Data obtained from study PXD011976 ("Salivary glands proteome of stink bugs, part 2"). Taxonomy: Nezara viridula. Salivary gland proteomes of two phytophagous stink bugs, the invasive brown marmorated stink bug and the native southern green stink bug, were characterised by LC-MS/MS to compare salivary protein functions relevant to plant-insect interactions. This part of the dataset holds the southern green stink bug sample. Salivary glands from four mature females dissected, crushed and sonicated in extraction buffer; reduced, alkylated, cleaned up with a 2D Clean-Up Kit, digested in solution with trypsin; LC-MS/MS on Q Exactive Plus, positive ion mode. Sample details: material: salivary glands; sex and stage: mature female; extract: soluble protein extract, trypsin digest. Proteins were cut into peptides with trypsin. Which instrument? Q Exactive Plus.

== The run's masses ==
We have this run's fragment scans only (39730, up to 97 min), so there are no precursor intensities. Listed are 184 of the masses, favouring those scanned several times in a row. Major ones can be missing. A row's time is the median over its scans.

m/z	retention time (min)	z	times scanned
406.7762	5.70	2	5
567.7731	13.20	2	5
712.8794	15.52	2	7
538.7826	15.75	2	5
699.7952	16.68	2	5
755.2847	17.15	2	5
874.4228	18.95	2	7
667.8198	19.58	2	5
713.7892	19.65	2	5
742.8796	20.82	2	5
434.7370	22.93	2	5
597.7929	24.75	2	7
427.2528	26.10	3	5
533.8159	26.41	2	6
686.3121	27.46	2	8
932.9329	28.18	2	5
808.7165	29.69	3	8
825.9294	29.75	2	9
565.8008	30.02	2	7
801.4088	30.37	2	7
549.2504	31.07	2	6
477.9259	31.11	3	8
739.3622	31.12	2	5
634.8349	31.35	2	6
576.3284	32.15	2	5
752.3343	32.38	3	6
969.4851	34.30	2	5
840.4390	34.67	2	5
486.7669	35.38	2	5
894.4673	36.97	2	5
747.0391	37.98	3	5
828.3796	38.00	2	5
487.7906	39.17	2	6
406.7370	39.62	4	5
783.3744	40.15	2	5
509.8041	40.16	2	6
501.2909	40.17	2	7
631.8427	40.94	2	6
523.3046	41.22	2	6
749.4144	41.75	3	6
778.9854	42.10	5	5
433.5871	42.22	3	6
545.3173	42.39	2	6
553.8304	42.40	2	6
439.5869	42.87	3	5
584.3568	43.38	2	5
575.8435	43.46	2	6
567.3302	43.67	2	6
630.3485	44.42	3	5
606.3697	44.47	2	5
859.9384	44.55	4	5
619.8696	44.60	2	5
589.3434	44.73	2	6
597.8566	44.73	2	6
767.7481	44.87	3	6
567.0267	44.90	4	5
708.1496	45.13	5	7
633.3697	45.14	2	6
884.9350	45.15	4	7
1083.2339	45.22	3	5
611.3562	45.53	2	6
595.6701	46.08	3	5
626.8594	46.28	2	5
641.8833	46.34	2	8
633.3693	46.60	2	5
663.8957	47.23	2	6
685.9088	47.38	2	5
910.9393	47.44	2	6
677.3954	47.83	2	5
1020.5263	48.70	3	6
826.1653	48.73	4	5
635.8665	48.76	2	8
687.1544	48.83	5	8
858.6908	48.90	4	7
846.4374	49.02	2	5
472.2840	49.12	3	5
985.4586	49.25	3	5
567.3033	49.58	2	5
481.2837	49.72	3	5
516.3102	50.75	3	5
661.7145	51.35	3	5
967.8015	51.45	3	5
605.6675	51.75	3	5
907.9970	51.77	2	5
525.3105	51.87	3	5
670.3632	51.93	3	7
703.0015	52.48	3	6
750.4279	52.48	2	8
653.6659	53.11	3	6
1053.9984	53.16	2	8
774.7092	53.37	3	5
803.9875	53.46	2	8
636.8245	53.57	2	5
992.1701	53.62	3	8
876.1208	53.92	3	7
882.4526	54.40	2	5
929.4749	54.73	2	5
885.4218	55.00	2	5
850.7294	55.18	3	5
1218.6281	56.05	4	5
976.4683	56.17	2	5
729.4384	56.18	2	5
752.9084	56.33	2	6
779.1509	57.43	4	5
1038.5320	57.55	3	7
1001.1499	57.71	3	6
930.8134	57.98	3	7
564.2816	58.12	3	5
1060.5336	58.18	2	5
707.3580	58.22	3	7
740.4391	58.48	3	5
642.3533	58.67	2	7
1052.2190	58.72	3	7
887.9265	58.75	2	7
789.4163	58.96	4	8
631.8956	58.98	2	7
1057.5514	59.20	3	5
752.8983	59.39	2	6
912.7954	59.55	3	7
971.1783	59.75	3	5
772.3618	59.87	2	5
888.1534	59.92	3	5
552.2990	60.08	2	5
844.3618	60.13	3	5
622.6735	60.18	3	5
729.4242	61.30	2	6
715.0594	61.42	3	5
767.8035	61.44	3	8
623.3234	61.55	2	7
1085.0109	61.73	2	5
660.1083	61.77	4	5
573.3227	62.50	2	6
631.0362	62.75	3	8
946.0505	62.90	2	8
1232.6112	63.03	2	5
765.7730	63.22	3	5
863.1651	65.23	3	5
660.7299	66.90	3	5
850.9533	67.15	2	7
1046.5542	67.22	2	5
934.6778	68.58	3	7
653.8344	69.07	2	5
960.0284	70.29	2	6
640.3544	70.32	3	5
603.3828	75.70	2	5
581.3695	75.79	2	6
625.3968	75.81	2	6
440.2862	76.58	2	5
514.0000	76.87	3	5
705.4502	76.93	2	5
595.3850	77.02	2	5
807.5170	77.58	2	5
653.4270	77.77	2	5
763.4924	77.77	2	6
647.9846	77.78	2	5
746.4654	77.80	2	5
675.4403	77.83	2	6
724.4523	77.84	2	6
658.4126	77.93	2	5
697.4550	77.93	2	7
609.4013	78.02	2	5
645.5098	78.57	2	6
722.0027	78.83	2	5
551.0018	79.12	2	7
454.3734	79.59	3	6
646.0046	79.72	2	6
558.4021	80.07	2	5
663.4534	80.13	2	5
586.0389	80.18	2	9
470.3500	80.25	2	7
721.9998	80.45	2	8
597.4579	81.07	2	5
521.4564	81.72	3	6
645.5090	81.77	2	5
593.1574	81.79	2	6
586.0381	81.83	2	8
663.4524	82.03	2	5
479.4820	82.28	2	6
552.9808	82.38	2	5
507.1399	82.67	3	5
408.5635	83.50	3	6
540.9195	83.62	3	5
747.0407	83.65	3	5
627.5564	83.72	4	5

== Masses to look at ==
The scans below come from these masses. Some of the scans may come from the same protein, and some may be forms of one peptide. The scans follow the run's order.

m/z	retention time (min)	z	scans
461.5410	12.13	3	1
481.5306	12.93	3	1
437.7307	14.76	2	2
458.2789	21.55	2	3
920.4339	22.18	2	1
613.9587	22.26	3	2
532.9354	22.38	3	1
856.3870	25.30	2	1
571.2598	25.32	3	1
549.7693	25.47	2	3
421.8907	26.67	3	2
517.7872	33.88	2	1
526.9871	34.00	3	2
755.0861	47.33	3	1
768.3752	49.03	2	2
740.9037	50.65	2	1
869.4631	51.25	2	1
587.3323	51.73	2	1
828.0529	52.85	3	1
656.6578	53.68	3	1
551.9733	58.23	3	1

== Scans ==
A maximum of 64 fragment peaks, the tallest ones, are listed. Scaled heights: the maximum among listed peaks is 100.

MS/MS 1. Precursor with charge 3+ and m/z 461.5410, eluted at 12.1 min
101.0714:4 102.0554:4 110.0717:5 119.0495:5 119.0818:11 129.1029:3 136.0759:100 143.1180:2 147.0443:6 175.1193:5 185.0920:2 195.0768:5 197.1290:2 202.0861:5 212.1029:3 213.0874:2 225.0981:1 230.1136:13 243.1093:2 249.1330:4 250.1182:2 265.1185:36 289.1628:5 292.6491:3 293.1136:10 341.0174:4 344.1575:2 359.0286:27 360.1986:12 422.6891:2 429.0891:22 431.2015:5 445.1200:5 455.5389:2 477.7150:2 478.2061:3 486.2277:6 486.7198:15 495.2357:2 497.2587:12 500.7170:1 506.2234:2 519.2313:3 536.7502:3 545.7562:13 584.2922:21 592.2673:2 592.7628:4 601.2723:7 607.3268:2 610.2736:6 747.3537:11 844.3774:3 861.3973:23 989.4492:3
Putative peptide: YETQNYSHANR
How sure: secure
From: 1,4-alpha-glucan branching enzyme (NEZAVI_LOCUS15132, A0A9P0HQZ9)
Peak annotations:
175.12  y1
289.16  y2
360.20  y3
497.26  y4
249.13  y4++
584.29  y5
292.65  y5++
747.35  y6
861.40  y7
431.20  y7++
989.45  y8
495.24  y8++
545.76  y9++
610.27  y10++
293.11  b2
844.38  y7-NH3
422.69  y7-NH3++
486.23  y8-H2O++
486.72  y8-NH3++
536.75  y9-H2O++
601.27  y10-H2O++
265.12  a2
455.54  p-H2O+++
212.10  TQ-H2O internal
225.10  SH internal
230.11  TQ internal
243.11  QN internal
344.16  TQN internal
101.07  Imm-Q
102.06  Imm-E
110.07  Imm-H
136.08  Imm-Y

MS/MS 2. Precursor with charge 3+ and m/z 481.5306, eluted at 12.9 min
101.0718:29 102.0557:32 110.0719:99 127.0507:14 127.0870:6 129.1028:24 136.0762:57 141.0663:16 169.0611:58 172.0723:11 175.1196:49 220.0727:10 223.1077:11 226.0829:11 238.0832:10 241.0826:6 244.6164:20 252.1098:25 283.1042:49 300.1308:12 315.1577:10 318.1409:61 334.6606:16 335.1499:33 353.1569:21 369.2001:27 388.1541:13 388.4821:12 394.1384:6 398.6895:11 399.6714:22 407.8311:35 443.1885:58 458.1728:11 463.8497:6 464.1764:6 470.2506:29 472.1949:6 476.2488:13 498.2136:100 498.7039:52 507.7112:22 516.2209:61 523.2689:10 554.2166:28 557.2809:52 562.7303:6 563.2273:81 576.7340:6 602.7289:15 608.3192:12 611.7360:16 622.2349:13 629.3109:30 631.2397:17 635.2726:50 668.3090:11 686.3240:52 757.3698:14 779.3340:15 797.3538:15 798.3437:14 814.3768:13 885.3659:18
Putative peptide: EGNQESYHYC(+57.02)R
How sure: secure
From: 1,4-alpha-glucan branching enzyme (NEZAVI_LOCUS15132, A0A9P0HQZ9)
Peak annotations:
175.12  y1
335.15  y2
498.21  y3
635.27  y4
318.14  y4++
798.34  y5
399.67  y5++
885.37  y6
443.19  y6++
507.71  y7++
498.70  y7-H2O++
562.73  y8-H2O++
563.23  y8-NH3++
169.06  b2-H2O
283.10  b3-H2O
102.06  a1
172.07  GN internal
300.13  GNQ internal
101.07  Imm-Q
110.07  Imm-H
136.08  Imm-Y
Probable second peptide in the scan: HNTYLQESTGHR (3+, m/z 481.56): b2 252.11, b3 353.16, y3 369.20, y4 470.25, b4 516.22, y5 557.28, y6 686.32, b6 757.37, y7 814.38

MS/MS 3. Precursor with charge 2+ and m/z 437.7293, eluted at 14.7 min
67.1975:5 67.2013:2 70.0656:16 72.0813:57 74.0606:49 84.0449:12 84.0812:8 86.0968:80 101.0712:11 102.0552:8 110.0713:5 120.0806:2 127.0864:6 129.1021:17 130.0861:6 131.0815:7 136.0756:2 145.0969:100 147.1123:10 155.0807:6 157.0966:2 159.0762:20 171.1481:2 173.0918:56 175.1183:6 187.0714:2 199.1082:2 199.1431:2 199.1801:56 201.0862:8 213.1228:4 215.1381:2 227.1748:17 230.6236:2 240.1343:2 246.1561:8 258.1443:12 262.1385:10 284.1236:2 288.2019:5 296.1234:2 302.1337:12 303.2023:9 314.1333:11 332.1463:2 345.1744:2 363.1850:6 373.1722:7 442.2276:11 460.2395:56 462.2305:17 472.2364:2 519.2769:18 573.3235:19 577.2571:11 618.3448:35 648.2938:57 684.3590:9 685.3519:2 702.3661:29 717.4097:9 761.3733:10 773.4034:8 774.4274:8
Putative peptide: TAELPTDK
How sure: secure
From: Acyltransferase (NEZAVI_LOCUS15214, A0A9P0HR68)
Peak annotations:
147.11  y1
262.14  y2
363.19  y3
460.24  y4
230.62  y4++
573.32  y5
702.37  y6
773.40  y7
173.09  b2
302.13  b3
129.10  y1-H2O
130.09  y1-NH3
345.17  y3-H2O
442.23  y4-H2O
684.36  y6-H2O
155.08  b2-H2O
284.12  b3-H2O
74.06  a1
145.10  a2
199.11  PT internal
201.09  AE internal
296.12  PTD-H2O internal
314.13  PTD internal
70.07  Imm-P
84.04  Imm-E-H2O
84.08  Imm-K-NH3
86.10  Imm-L/I
102.06  Imm-E
Probable second peptide in the scan: TGVVTDGVK (2+, m/z 438.25): b2 159.08, b3 258.14, y3 303.20, y5 519.28, y6 618.34, y7 717.41

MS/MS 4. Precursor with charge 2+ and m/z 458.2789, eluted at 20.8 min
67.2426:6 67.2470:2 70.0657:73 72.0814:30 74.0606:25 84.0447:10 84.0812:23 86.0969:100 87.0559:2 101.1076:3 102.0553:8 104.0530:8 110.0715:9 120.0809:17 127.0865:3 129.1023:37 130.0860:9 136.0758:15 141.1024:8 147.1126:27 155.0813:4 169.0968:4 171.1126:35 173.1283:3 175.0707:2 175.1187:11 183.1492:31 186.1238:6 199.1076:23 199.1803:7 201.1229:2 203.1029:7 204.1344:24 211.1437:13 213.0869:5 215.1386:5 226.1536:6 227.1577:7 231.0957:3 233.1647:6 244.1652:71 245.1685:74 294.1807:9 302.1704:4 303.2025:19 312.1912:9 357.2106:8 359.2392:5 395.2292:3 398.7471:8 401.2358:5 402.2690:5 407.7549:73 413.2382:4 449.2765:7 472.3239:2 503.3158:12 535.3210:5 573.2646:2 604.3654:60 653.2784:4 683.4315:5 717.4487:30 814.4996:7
Putative peptide: TPITTVVGK
How sure: secure
From: Acyltransferase (NEZAVI_LOCUS15214, A0A9P0HR68)
Peak annotations:
147.11  y1
204.13  y2
303.20  y3
402.27  y4
503.32  y5
604.37  y6
717.45  y7
814.50  y8
407.75  y8++
199.11  b2
312.19  b3
413.24  b4
129.10  y1-H2O
130.09  y1-NH3
186.12  y2-H2O
398.75  y8-H2O++
294.18  b3-H2O
395.23  b4-H2O
74.06  a1
171.11  a2
449.28  p-H2O++
173.13  TV-CO internal
183.15  PI-CO internal
201.12  TV internal
203.10  TT internal
211.14  PI internal
215.14  IT internal
302.17  TTV internal
357.21  TVVG internal
401.24  TTVV internal
70.07  Imm-P
72.08  Imm-V
84.08  Imm-K-NH3
86.10  Imm-L/I
101.11  Imm-K

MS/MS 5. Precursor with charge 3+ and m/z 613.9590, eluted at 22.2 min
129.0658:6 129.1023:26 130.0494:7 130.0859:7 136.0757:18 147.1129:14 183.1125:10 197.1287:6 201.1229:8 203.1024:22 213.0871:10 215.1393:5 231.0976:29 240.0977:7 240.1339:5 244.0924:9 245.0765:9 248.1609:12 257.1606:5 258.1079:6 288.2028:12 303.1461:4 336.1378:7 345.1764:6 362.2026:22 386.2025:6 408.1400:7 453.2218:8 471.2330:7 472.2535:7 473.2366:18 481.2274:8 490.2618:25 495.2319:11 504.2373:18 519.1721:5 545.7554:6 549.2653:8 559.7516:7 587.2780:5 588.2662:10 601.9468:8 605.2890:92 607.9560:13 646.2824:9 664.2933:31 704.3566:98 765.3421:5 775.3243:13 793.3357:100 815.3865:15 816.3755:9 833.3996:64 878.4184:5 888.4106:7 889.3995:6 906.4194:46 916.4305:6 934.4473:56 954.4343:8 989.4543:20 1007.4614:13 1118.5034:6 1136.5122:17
Putative peptide: KQEYDELTEVDQNTK
How sure: secure
From: Translocating chain-associated membrane protein (NEZAVI_LOCUS13509, A0A9P0HM50)
Peak annotations:
147.11  y1
248.16  y2
362.20  y3
490.26  y4
605.29  y5
303.15  y5++
704.36  y6
833.40  y7
934.45  y8
257.16  b2
386.20  b3
549.27  b4
664.29  b5
793.34  b6
906.42  b7
1007.46  b8
504.24  b8++
1136.51  b9
129.10  y1-H2O
130.09  y1-NH3
345.18  y3-NH3
472.25  y4-H2O
473.24  y4-NH3
587.28  y5-H2O
588.27  y5-NH3
815.39  y7-H2O
816.38  y7-NH3
916.43  y8-H2O
240.13  b2-NH3
646.28  b5-H2O
775.32  b6-H2O
888.41  b7-H2O
889.40  b7-NH3
989.45  b8-H2O
495.23  b8-H2O++
1118.50  b9-H2O
559.75  b9-H2O++
765.34  a6
607.96  p-H2O+++
197.13  LT-H2O internal
203.10  TE-CO internal
213.09  TE-H2O internal
215.14  LT internal
231.10  TE internal
240.10  QE-H2O internal
244.09  DQ internal
245.08  DE internal
258.11  QE internal
408.14  EYD internal
136.08  Imm-Y

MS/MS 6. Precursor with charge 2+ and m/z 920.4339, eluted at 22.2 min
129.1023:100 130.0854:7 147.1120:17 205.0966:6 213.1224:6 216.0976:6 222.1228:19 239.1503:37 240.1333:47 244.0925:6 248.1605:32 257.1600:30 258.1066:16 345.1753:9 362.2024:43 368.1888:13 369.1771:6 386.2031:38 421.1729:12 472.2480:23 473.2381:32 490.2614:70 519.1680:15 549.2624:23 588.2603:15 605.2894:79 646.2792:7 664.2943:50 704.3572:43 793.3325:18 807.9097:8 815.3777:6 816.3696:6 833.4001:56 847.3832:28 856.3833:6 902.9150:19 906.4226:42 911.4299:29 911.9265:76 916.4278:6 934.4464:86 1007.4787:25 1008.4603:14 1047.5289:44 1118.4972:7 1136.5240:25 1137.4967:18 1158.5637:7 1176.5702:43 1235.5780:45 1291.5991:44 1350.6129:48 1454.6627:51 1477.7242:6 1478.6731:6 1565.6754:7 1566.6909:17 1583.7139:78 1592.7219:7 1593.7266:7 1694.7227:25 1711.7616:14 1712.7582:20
Same neutral mass as scan 5, at another charge and at about the same time. Recurring here: that scan's y1, y2, y3, y4, y5, y6, y7 and y8.
Putative peptide: KQEYDELTEVDQNTK
How sure: secure
From: Translocating chain-associated membrane protein (NEZAVI_LOCUS13509, A0A9P0HM50)
Peak annotations:
147.11  y1
248.16  y2
362.20  y3
490.26  y4
605.29  y5
704.36  y6
833.40  y7
934.45  y8
1047.53  y9
1176.57  y10
1291.60  y11
1454.66  y12
1583.71  y13
1711.76  y14
856.38  y14++
257.16  b2
386.20  b3
549.26  b4
664.29  b5
793.33  b6
906.42  b7
1007.48  b8
1136.52  b9
1235.58  b10
1350.61  b11
1478.67  b12
1592.72  b13
847.38  b14++
129.10  y1-H2O
130.09  y1-NH3
345.18  y3-NH3
472.25  y4-H2O
473.24  y4-NH3
588.26  y5-NH3
815.38  y7-H2O
816.37  y7-NH3
916.43  y8-H2O
1158.56  y10-H2O
1565.68  y13-H2O
1566.69  y13-NH3
1694.72  y14-NH3
239.15  b2-H2O
240.13  b2-NH3
368.19  b3-H2O
369.18  b3-NH3
646.28  b5-H2O
1118.50  b9-H2O
911.43  p-H2O++
911.93  p-NH3++
216.10  NT internal
244.09  DQ internal
258.11  QE internal
421.17  QEY internal
1593.73  b13 isotope
1712.76  y14 isotope

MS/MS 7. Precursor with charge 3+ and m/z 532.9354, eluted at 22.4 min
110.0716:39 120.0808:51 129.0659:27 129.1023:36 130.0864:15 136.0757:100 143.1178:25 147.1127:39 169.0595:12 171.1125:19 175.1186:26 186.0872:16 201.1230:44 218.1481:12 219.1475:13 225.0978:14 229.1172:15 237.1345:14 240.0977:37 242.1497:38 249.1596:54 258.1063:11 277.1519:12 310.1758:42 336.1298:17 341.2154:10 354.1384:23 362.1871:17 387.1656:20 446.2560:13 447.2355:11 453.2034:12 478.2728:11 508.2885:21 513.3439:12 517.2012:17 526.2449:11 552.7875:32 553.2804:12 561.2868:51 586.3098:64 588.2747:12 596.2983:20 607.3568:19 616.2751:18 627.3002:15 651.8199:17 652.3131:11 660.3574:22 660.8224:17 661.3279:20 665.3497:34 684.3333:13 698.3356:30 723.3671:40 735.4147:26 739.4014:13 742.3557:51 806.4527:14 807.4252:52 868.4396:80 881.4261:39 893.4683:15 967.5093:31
Putative peptide: IYESHVGIATSEYK
How sure: secure
From: 1,4-alpha-glucan branching enzyme (NEZAVI_LOCUS15132, A0A9P0HQZ9)
Peak annotations:
147.11  y1
310.18  y2
526.24  y4
627.30  y5
698.34  y6
868.44  y8
967.51  y9
552.79  y10++
596.30  y11++
660.82  y12++
742.36  y13++
277.15  b2
129.10  y1-H2O
130.09  y1-NH3
651.82  y12-H2O++
652.31  y12-NH3++
249.16  a2
242.15  GIA internal
336.13  ESH-H2O internal
341.22  VGIA internal
354.14  ESH internal
517.20  YESH internal
110.07  Imm-H
136.08  Imm-Y
661.33  y12++ isotope

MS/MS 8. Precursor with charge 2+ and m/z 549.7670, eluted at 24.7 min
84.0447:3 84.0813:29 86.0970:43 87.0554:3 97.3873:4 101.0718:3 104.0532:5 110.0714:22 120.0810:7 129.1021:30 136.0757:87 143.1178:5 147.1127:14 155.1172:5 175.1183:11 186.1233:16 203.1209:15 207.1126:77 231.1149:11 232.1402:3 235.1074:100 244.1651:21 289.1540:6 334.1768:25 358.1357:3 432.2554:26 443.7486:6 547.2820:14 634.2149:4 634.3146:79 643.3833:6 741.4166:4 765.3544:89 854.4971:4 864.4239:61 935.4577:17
Putative peptide: YAVMSDSLGR
How sure: secure
From: 1,4-alpha-glucan branching enzyme (NEZAVI_LOCUS15132, A0A9P0HQZ9)
Peak annotations:
175.12  y1
232.14  y2
432.26  y4
547.28  y5
634.31  y6
765.35  y7
864.42  y8
935.46  y9
235.11  b2
334.18  b3
207.11  a2
203.12  VM-CO internal
231.11  VM internal
86.10  Imm-L/I
104.05  Imm-M
136.08  Imm-Y

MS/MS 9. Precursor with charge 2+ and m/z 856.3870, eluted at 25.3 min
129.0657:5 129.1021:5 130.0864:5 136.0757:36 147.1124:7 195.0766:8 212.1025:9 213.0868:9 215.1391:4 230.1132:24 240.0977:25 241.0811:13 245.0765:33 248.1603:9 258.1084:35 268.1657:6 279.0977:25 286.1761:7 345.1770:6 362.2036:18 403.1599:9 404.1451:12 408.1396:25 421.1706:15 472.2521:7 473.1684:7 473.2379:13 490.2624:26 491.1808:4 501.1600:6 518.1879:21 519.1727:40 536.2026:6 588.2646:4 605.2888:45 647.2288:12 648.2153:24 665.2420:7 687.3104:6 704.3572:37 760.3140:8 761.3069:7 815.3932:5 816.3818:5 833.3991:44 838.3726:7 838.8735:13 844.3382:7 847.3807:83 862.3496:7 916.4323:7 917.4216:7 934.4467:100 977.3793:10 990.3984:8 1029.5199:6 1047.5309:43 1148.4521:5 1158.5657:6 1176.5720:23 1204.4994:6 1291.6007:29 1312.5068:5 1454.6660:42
Against scan 6, the neutral mass is about 128.09 Da lighter. The peaks in common include scan 6's y5, y6, y7, y8, y9, y10, y11 and y12. Shifted by that mass: scan 6's b3 to 258.11 (b2 here), b4 to 421.17 (b3 here), b5 to 536.20 (b4 here), b6 to 665.24 (b5 here).
Putative peptide: QEYDELTEVDQNTK
How sure: secure
From: Translocating chain-associated membrane protein (NEZAVI_LOCUS13509, A0A9P0HM50)
Peak annotations:
147.11  y1
248.16  y2
362.20  y3
490.26  y4
605.29  y5
704.36  y6
833.40  y7
934.45  y8
1047.53  y9
1176.57  y10
1291.60  y11
1454.67  y12
258.11  b2
421.17  b3
536.20  b4
665.24  b5
129.10  y1-H2O
130.09  y1-NH3
345.18  y3-NH3
472.25  y4-H2O
473.24  y4-NH3
588.26  y5-NH3
815.39  y7-H2O
916.43  y8-H2O
917.42  y8-NH3
1029.52  y9-H2O
1158.57  y10-H2O
240.10  b2-H2O
241.08  b2-NH3
403.16  b3-H2O
404.15  b3-NH3
518.19  b4-H2O
519.17  b4-NH3
647.23  b5-H2O
648.22  b5-NH3
760.31  b6-H2O
862.35  b7-NH3
990.40  b8-H2O
1204.50  b10-H2O
230.11  a2
847.38  p-H2O++
215.14  LT internal
245.08  DE internal
279.10  YD internal
408.14  EYD internal
136.08  Imm-Y

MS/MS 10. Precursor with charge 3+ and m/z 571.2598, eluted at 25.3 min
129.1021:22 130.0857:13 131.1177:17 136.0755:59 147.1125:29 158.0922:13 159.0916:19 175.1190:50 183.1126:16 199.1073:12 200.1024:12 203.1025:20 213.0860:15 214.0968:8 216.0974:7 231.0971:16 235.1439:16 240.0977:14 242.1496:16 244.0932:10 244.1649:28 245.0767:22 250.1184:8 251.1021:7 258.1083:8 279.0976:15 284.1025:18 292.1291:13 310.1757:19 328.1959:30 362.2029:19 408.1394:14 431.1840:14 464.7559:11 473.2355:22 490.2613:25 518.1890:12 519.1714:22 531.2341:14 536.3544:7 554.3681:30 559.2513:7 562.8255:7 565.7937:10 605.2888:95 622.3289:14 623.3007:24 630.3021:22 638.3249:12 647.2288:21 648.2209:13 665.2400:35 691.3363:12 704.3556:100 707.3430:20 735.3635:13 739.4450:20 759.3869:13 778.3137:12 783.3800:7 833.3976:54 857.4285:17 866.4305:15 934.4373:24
The same neutral mass as scan 9, in a different charge state and at about the same time. The peaks in common include that scan's b5, y1, y3, y4, y5, y6, y7 and y8.
Putative peptide: QEYDELTEVDQNTK
How sure: secure
From: Translocating chain-associated membrane protein (NEZAVI_LOCUS13509, A0A9P0HM50)
Peak annotations:
147.11  y1
362.20  y3
490.26  y4
605.29  y5
704.36  y6
833.40  y7
934.44  y8
258.11  b2
665.24  b5
129.10  y1-H2O
130.09  y1-NH3
473.24  y4-NH3
240.10  b2-H2O
518.19  b4-H2O
519.17  b4-NH3
647.23  b5-H2O
203.10  TE-CO internal
213.09  TE-H2O internal
216.10  NT internal
231.10  TE internal
244.09  DQ internal
245.08  DE internal
251.10  YD-CO internal
279.10  YD internal
408.14  EYD internal
136.08  Imm-Y

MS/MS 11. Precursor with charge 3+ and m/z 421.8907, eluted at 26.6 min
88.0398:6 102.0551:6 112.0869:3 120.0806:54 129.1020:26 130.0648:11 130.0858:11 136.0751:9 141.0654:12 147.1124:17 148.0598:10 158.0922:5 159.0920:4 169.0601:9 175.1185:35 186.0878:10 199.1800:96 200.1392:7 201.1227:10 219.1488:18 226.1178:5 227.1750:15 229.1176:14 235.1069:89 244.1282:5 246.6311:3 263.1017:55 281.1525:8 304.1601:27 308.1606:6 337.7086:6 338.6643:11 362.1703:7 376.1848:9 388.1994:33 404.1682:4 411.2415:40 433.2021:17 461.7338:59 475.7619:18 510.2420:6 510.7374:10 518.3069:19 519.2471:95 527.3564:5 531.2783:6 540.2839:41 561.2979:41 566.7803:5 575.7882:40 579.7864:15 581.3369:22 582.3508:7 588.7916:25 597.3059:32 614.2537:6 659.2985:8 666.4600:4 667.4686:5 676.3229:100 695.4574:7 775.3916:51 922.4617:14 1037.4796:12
Putative peptide: LIDFVDKEER
How sure: secure
From: Translocating chain-associated membrane protein (NEZAVI_LOCUS13509, A0A9P0HM50)
Peak annotations:
175.12  y1
304.16  y2
433.20  y3
561.30  y4
281.15  y4++
676.32  y5
338.66  y5++
775.39  y6
388.20  y6++
922.46  y7
461.73  y7++
308.16  y7+++
1037.48  y8
519.25  y8++
575.79  y9++
227.18  b2
158.09  y1-NH3
659.30  y5-NH3
510.24  y8-H2O++
510.74  y8-NH3++
566.78  y9-H2O++
199.18  a2
201.12  ID-CO internal
229.12  ID internal
235.11  DF-CO internal
244.13  DK internal
263.10  DF internal
362.17  DFV internal
376.18  IDF internal
88.04  Imm-D
102.06  Imm-E
112.09  Imm-R-NH3
120.08  Imm-F

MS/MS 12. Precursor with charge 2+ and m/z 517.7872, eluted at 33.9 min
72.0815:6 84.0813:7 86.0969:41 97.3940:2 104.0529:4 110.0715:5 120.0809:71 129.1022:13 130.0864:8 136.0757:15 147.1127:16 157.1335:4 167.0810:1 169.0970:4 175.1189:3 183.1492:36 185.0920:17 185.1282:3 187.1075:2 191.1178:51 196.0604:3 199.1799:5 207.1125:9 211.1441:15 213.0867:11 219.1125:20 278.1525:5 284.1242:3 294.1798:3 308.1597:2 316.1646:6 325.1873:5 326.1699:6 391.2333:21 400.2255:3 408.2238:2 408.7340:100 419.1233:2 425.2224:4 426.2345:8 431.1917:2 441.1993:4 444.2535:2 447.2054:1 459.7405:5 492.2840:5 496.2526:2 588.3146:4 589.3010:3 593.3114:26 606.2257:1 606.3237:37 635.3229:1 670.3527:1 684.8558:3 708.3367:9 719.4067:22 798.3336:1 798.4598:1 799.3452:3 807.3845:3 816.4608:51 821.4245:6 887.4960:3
Putative peptide: FAPINTPFK
How sure: secure
From: Acyltransferase (NEZAVI_LOCUS15214, A0A9P0HR68)
Peak annotations:
147.11  y1
294.18  y2
391.23  y3
492.28  y4
606.32  y5
719.41  y6
816.46  y7
408.73  y7++
887.50  y8
444.25  y8++
219.11  b2
316.16  b3
129.10  y1-H2O
130.09  y1-NH3
588.31  y5-H2O
589.30  y5-NH3
191.12  a2
169.10  AP internal
183.15  PI-CO internal
211.14  PI internal
325.19  PIN internal
426.23  PINT internal
670.35  PINTPF internal
84.08  Imm-K-NH3
86.10  Imm-L/I
120.08  Imm-F
Probable second peptide in the scan: DPLDPAFMK (2+, m/z 517.26): b2 213.09, y2 278.15, b3 326.17, y3 425.22, b4 441.20, y5 593.31, y6 708.34, y7 821.42

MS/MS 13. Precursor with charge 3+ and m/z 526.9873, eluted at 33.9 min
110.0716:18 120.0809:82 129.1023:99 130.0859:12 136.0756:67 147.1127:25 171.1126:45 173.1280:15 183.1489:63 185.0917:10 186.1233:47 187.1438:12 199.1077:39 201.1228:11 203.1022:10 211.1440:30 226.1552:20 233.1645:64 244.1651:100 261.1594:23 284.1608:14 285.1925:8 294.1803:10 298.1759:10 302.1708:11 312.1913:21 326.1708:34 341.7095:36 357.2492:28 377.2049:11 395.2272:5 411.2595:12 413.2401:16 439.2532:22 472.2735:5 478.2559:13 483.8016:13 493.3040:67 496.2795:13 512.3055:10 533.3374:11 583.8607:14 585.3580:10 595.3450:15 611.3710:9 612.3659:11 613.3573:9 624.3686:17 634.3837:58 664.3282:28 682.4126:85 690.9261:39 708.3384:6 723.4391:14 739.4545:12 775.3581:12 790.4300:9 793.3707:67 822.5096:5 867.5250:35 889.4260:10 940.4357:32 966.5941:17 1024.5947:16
Against scan 4, the neutral mass is about 663.40 Da heavier. The peaks in common include scan 4's b2, b3, b4 and y1. Moved by the same mass, divided by the ion's charge: that scan's y2 to 867.53 (y8 here), y3 to 966.59 (y9 here), y8++ to 739.45 (y14++ here).
Putative peptide: TPITTVVGKPIDIPK
How sure: secure
From: Acyltransferase (NEZAVI_LOCUS15214, A0A9P0HR68)
Peak annotations:
147.11  y1
244.17  y2
357.25  y3
472.27  y4
585.36  y5
682.41  y6
341.71  y6++
867.53  y8
966.59  y9
483.80  y9++
533.34  y10++
583.86  y11++
634.38  y12++
690.93  y13++
739.45  y14++
493.30  y14+++
199.11  b2
312.19  b3
413.24  b4
613.36  b6
129.10  y1-H2O
130.09  y1-NH3
226.16  y2-H2O
294.18  b3-H2O
395.23  b4-H2O
496.28  b5-H2O
595.35  b6-H2O
171.11  a2
284.16  TTV-H2O internal
285.19  VGK internal
302.17  TTV internal
326.17  PID internal
439.25  PIDI internal
512.31  PITTV internal
611.37  PITTVV internal

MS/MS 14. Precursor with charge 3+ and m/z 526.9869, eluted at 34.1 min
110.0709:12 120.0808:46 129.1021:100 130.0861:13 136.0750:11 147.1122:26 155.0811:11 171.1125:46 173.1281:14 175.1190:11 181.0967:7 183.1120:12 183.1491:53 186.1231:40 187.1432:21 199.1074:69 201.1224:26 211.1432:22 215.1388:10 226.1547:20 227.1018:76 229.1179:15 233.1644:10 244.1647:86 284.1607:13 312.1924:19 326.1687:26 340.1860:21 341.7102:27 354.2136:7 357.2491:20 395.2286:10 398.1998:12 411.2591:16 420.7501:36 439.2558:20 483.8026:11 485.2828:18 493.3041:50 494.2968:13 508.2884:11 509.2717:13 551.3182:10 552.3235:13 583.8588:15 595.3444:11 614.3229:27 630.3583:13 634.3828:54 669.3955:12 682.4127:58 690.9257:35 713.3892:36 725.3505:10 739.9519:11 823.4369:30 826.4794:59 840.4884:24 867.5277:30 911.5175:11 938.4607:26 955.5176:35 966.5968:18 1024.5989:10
The same precursor as scan 13 and at about the same time. Recurring here: scan 13's y6++, y8, y9, y9++, y11++, y12++, y13++ and y14+++.
Putative peptide: TPITTVVGKPIDIPK
How sure: secure
From: Acyltransferase (NEZAVI_LOCUS15214, A0A9P0HR68)
Peak annotations:
147.11  y1
244.16  y2
357.25  y3
682.41  y6
341.71  y6++
867.53  y8
966.60  y9
483.80  y9++
583.86  y11++
634.38  y12++
690.93  y13++
493.30  y14+++
199.11  b2
312.19  b3
129.10  y1-H2O
130.09  y1-NH3
226.15  y2-H2O
181.10  b2-H2O
395.23  b4-H2O
595.34  b6-H2O
171.11  a2
326.17  PID internal
439.26  PIDI internal

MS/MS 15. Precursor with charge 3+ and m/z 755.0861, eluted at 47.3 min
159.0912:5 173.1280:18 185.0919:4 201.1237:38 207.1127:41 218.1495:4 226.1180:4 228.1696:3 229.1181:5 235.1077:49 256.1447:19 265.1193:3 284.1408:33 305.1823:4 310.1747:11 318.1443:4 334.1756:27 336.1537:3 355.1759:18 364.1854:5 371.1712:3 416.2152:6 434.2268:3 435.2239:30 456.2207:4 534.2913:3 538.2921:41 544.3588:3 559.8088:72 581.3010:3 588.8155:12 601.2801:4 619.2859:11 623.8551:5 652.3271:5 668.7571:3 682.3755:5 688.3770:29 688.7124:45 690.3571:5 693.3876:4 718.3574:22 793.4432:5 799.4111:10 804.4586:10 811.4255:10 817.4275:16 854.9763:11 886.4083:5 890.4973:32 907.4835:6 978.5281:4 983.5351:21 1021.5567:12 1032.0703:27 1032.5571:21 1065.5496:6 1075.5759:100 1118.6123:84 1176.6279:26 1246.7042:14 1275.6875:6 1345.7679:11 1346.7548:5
Putative peptide: ISPWATYVVKPPITEGLTYK
How sure: secure
From: 1,4-alpha-glucan branching enzyme (NEZAVI_LOCUS15132, A0A9P0HQZ9)
Peak annotations:
310.17  y2
811.43  y7
1021.56  y9
1118.61  y10
559.81  y10++
1246.70  y11
623.86  y11++
1345.77  y12
804.46  y14++
854.98  y15++
890.50  y16++
983.54  y17++
1032.07  y18++
688.38  y18+++
1075.58  y19++
201.12  b2
907.48  y8-NH3
173.13  a2
185.09  SP internal
228.17  VK internal
256.14  PW-CO internal
265.12  TY internal
284.14  PW internal
318.14  ATY-H2O internal
336.15  ATY internal
355.18  PWA internal
364.19  TYV internal
371.17  SPW internal
435.22  ATYV internal
456.22  PWAT internal
619.29  PWATY internal
718.36  PWATYV internal
159.09  Imm-W
688.71  y18+++ isotope

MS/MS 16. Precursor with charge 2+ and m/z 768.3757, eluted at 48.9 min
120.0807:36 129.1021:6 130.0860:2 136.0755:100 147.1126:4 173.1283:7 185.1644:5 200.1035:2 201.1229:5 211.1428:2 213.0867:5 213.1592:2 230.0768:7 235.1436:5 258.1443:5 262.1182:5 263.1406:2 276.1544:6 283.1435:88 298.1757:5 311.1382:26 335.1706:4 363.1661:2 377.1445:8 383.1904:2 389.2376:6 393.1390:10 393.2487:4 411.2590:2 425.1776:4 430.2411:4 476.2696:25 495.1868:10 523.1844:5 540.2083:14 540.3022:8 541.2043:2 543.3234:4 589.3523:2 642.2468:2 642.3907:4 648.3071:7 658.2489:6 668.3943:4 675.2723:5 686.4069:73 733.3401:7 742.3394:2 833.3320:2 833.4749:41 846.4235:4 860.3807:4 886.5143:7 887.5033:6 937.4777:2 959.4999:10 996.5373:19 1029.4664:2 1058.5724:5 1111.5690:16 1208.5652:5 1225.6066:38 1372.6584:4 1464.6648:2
Putative peptide: YFNDYFPISLEK
How sure: secure
From: Acyltransferase (NEZAVI_LOCUS15214, A0A9P0HR68)
Peak annotations:
147.11  y1
276.15  y2
389.24  y3
476.27  y4
589.35  y5
686.41  y6
833.47  y7
996.54  y8
1111.57  y9
1225.61  y10
311.14  b2
425.18  b3
540.21  b4
129.10  y1-H2O
130.09  y1-NH3
258.14  y2-H2O
668.39  y6-H2O
523.18  b4-NH3
283.14  a2
173.13  IS-CO internal
201.12  IS internal
211.14  PI internal
230.08  ND internal
262.12  FN internal
298.18  PIS internal
377.14  FND internal
393.14  NDY internal
411.26  PISL internal
540.30  PISLE internal
120.08  Imm-F
136.08  Imm-Y

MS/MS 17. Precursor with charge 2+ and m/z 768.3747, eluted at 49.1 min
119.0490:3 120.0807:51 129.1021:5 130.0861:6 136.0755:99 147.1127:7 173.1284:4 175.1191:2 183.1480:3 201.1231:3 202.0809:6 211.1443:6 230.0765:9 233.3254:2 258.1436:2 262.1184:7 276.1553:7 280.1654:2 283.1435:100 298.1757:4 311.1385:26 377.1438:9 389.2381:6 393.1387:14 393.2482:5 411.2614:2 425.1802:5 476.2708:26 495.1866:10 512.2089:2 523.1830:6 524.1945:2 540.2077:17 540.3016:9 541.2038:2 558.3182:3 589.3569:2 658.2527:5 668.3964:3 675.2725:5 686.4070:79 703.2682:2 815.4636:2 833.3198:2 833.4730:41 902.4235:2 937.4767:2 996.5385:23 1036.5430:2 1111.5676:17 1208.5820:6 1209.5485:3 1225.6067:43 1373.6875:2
Same precursor as scan 16 and at about the same time. The peaks in common include scan 16's y3, y4, y5, y6, y7, y8, y9 and y10.
Putative peptide: YFNDYFPISLEK
How sure: secure
From: Acyltransferase (NEZAVI_LOCUS15214, A0A9P0HR68)
Peak annotations:
147.11  y1
276.16  y2
389.24  y3
476.27  y4
589.36  y5
686.41  y6
833.47  y7
996.54  y8
1111.57  y9
1225.61  y10
311.14  b2
425.18  b3
540.21  b4
703.27  b5
129.10  y1-H2O
130.09  y1-NH3
258.14  y2-H2O
668.40  y6-H2O
815.46  y7-H2O
1208.58  y10-NH3
523.18  b4-NH3
833.32  b6-NH3
283.14  a2
675.27  a5
173.13  IS-CO internal
183.15  PI-CO internal
201.12  IS internal
202.08  ND-CO internal
211.14  PI internal
230.08  ND internal
262.12  FN internal
280.17  PIS-H2O internal
298.18  PIS internal
377.14  FND internal
393.14  NDY internal
411.26  PISL internal
540.30  PISLE internal
120.08  Imm-F
136.08  Imm-Y

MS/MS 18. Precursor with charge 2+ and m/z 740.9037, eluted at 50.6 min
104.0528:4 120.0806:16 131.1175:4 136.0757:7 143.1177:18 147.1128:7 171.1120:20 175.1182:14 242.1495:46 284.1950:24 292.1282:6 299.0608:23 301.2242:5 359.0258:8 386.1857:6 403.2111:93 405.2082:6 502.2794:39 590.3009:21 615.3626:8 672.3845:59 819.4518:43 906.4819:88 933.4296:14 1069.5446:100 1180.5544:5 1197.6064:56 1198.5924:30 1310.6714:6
Putative peptide: GLIQYSFGIVPMR
How sure: secure
From: Acyltransferase (NEZAVI_LOCUS15214, A0A9P0HR68)
Peak annotations:
175.12  y1
403.21  y3
502.28  y4
615.36  y5
672.38  y6
819.45  y7
906.48  y8
1069.54  y9
1197.61  y10
171.11  b2
284.20  b3
386.19  y3-NH3
590.30  y10-H2O++
143.12  a2
242.15  IQ internal
292.13  QY internal
104.05  Imm-M
120.08  Imm-F
136.08  Imm-Y

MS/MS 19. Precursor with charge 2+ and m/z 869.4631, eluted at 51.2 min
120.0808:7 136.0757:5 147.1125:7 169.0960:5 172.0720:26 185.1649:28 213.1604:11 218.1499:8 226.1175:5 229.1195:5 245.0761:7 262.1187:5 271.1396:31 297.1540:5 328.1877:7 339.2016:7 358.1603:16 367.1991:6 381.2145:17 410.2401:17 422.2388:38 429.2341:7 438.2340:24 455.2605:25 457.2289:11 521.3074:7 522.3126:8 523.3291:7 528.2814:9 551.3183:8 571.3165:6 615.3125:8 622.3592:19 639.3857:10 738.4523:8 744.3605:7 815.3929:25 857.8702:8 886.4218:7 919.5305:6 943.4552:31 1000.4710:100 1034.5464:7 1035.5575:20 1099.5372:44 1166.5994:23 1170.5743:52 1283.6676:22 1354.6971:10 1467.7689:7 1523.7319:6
Putative peptide: GNVLALAVGGAAESFYAK
How sure: secure
From: Acyltransferase (NEZAVI_LOCUS15214, A0A9P0HR68)
Peak annotations:
147.11  y1
218.15  y2
381.21  y3
528.28  y4
615.31  y5
744.36  y6
815.39  y7
886.42  y8
943.46  y9
1000.47  y10
1099.54  y11
1170.57  y12
1283.67  y13
1354.70  y14
1467.77  y15
172.07  b2
271.14  b3
455.26  b5
639.39  b7
738.45  b8
367.20  b4-NH3
438.23  b5-NH3
551.32  b6-NH3
622.36  b7-NH3
185.16  VL-CO internal
213.16  VL internal
120.08  Imm-F
136.08  Imm-Y

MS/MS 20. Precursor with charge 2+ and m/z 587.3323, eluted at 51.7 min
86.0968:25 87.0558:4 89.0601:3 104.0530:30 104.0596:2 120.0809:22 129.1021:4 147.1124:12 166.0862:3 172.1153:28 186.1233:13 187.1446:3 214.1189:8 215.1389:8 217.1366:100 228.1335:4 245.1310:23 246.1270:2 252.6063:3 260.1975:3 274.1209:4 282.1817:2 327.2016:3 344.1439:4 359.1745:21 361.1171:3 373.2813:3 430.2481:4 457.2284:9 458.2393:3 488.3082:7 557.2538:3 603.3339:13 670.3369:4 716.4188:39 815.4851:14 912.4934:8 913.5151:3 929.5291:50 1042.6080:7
Putative peptide: MLNVLDDLIK
How sure: secure
From: Uncharacterized protein (NEZAVI_LOCUS14204, A0A9P0HNW7)
Peak annotations:
147.11  y1
260.20  y2
373.28  y3
488.31  y4
603.33  y5
716.42  y6
815.49  y7
929.53  y8
1042.61  y9
245.13  b2
359.17  b3
458.24  b4
129.10  y1-H2O
912.49  y8-NH3
217.14  a2
430.25  a4
186.12  NV-CO internal
214.12  NV internal
228.13  LN internal
327.20  LNV internal
344.14  LDD internal
457.23  LDDL internal
86.10  Imm-L/I
87.06  Imm-N
104.05  Imm-M

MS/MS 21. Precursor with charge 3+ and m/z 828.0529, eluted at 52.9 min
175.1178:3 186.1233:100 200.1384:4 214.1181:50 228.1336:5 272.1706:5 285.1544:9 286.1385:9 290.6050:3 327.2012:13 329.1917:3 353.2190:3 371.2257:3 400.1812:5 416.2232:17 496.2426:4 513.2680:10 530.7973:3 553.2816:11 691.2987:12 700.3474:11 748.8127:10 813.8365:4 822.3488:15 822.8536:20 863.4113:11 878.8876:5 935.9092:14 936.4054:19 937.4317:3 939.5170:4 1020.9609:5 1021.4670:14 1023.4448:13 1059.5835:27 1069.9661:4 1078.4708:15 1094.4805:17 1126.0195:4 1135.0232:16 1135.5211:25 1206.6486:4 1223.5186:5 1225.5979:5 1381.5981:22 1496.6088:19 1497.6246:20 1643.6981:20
Putative peptide: NVLDGLNLFDGTEAC(+57.02)YFHSGPR
How sure: secure
From: 1,4-alpha-glucan branching enzyme (NEZAVI_LOCUS15132, A0A9P0HQZ9)
Peak annotations:
175.12  y1
272.17  y2
329.19  y3
416.22  y4
553.28  y5
700.35  y6
863.41  y7
1023.44  y8
1094.48  y9
1223.52  y10
1381.60  y12
691.30  y12++
1496.61  y13
748.81  y13++
1643.70  y14
822.35  y14++
878.89  y15++
935.91  y16++
1020.96  y18++
1078.47  y19++
1135.02  y20++
214.12  b2
327.20  b3
813.84  y14-NH3++
1069.97  y19-NH3++
1126.02  y20-H2O++
186.12  a2
200.14  LN-CO internal
228.13  LN internal
285.15  GLN internal
286.14  LDG internal
400.18  DGLN internal
822.85  y14++ isotope
936.41  y16++ isotope
1135.52  y20++ isotope
1497.62  y13 isotope

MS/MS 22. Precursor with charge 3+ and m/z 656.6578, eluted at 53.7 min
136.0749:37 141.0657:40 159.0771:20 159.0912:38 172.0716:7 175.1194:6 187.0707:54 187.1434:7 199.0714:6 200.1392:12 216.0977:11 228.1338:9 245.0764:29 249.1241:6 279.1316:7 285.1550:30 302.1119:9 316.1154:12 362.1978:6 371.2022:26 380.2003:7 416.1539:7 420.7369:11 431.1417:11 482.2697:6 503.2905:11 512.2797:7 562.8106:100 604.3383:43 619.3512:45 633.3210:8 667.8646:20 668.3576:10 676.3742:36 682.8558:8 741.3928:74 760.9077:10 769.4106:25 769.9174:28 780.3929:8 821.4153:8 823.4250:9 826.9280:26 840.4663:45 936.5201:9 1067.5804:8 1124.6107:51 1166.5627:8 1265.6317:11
Putative peptide: ADEDWNIGNIVHTLTNR
How sure: secure
From: 1,4-alpha-glucan branching enzyme (NEZAVI_LOCUS15132, A0A9P0HQZ9)
Peak annotations:
175.12  y1
503.29  y4
604.34  y5
741.39  y6
371.20  y6++
840.47  y7
420.74  y7++
1067.58  y9
1124.61  y10
562.81  y10++
619.35  y11++
676.37  y12++
769.41  y13++
826.93  y14++
187.07  b2
316.12  b3
431.14  b4
362.20  y6-H2O++
936.52  y8-NH3
667.86  y12-NH3++
760.91  y13-NH3++
159.08  a2
172.07  GN internal
200.14  NI-CO internal
216.10  TN internal
228.13  NI internal
245.08  DE internal
285.16  NIG internal
302.11  DW internal
416.15  DWN internal
159.09  Imm-W
769.92  y13++ isotope

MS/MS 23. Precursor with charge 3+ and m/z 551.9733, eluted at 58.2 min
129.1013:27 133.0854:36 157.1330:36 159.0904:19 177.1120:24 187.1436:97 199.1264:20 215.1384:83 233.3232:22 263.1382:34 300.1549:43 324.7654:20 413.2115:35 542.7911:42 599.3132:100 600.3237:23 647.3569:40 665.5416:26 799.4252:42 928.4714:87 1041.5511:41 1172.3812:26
Putative peptide: ITLADVLESISVHEK
How sure: probable
From: DNA-directed RNA polymerase subunit (NEZAVI_LOCUS8210, A0A9P0HB35)
Peak annotations:
413.21  y3
599.31  y5
799.43  y7
928.47  y8
1041.55  y9
215.14  b2
129.10  y1-H2O
187.14  a2
300.15  LAD internal

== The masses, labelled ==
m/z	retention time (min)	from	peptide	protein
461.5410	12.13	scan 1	YETQNYSHANR	1,4-alpha-glucan branching enzyme (A0A9P0HQZ9)
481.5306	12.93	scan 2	EGNQESYHYC(+57.02)R	1,4-alpha-glucan branching enzyme (A0A9P0HQZ9)
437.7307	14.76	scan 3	TAELPTDK	Acyltransferase (A0A9P0HR68)
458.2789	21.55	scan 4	TPITTVVGK	Acyltransferase (A0A9P0HR68)
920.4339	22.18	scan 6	KQEYDELTEVDQNTK	Translocating chain-associated membrane protein (A0A9P0HM50)
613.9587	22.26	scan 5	KQEYDELTEVDQNTK	Translocating chain-associated membrane protein (A0A9P0HM50)
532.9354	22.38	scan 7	IYESHVGIATSEYK	1,4-alpha-glucan branching enzyme (A0A9P0HQZ9)
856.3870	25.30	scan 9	QEYDELTEVDQNTK	Translocating chain-associated membrane protein (A0A9P0HM50)
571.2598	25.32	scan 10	QEYDELTEVDQNTK	Translocating chain-associated membrane protein (A0A9P0HM50)
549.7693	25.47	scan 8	YAVMSDSLGR	1,4-alpha-glucan branching enzyme (A0A9P0HQZ9)
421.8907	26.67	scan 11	LIDFVDKEER	Translocating chain-associated membrane protein (A0A9P0HM50)
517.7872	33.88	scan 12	FAPINTPFK	Acyltransferase (A0A9P0HR68)
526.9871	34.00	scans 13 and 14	TPITTVVGKPIDIPK	Acyltransferase (A0A9P0HR68)
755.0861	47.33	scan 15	ISPWATYVVKPPITEGLTYK	1,4-alpha-glucan branching enzyme (A0A9P0HQZ9)
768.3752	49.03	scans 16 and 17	YFNDYFPISLEK	Acyltransferase (A0A9P0HR68)
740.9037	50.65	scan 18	GLIQYSFGIVPMR	Acyltransferase (A0A9P0HR68)
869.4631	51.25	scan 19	GNVLALAVGGAAESFYAK	Acyltransferase (A0A9P0HR68)
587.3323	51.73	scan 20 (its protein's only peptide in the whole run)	MLNVLDDLIK	Uncharacterized protein (A0A9P0HNW7) (rests on one peptide)
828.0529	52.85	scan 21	NVLDGLNLFDGTEAC(+57.02)YFHSGPR	1,4-alpha-glucan branching enzyme (A0A9P0HQZ9)
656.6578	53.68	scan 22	ADEDWNIGNIVHTLTNR	1,4-alpha-glucan branching enzyme (A0A9P0HQZ9)
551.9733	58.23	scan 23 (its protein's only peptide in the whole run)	ITLADVLESISVHEK	DNA-directed RNA polymerase subunit (A0A9P0HB35) (rests on one peptide)

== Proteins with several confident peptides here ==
- Scans 1, 2, 7, 8, 15, 21 and 22: 7 peptides of 1,4-alpha-glucan branching enzyme (NEZAVI_LOCUS15132, A0A9P0HQZ9). These scans cover residues 39-48, 147-166, 193-206, 289-310, 444-460, 547-557 and 662-672 of its 691 residues.
- Scans 3, 4, 12, 13, 14, 16, 17, 18 and 19: 7 peptides of Acyltransferase (NEZAVI_LOCUS15214, A0A9P0HR68). These scans cover residues 8-16, 87-106, 183-200 and 270-297 of its 340 residues.
- Scans 5, 6, 9, 10 and 11: 3 peptides of Translocating chain-associated membrane protein (NEZAVI_LOCUS13509, A0A9P0HM50). These scans cover residues 237-246 and 351-365 of its 376 residues.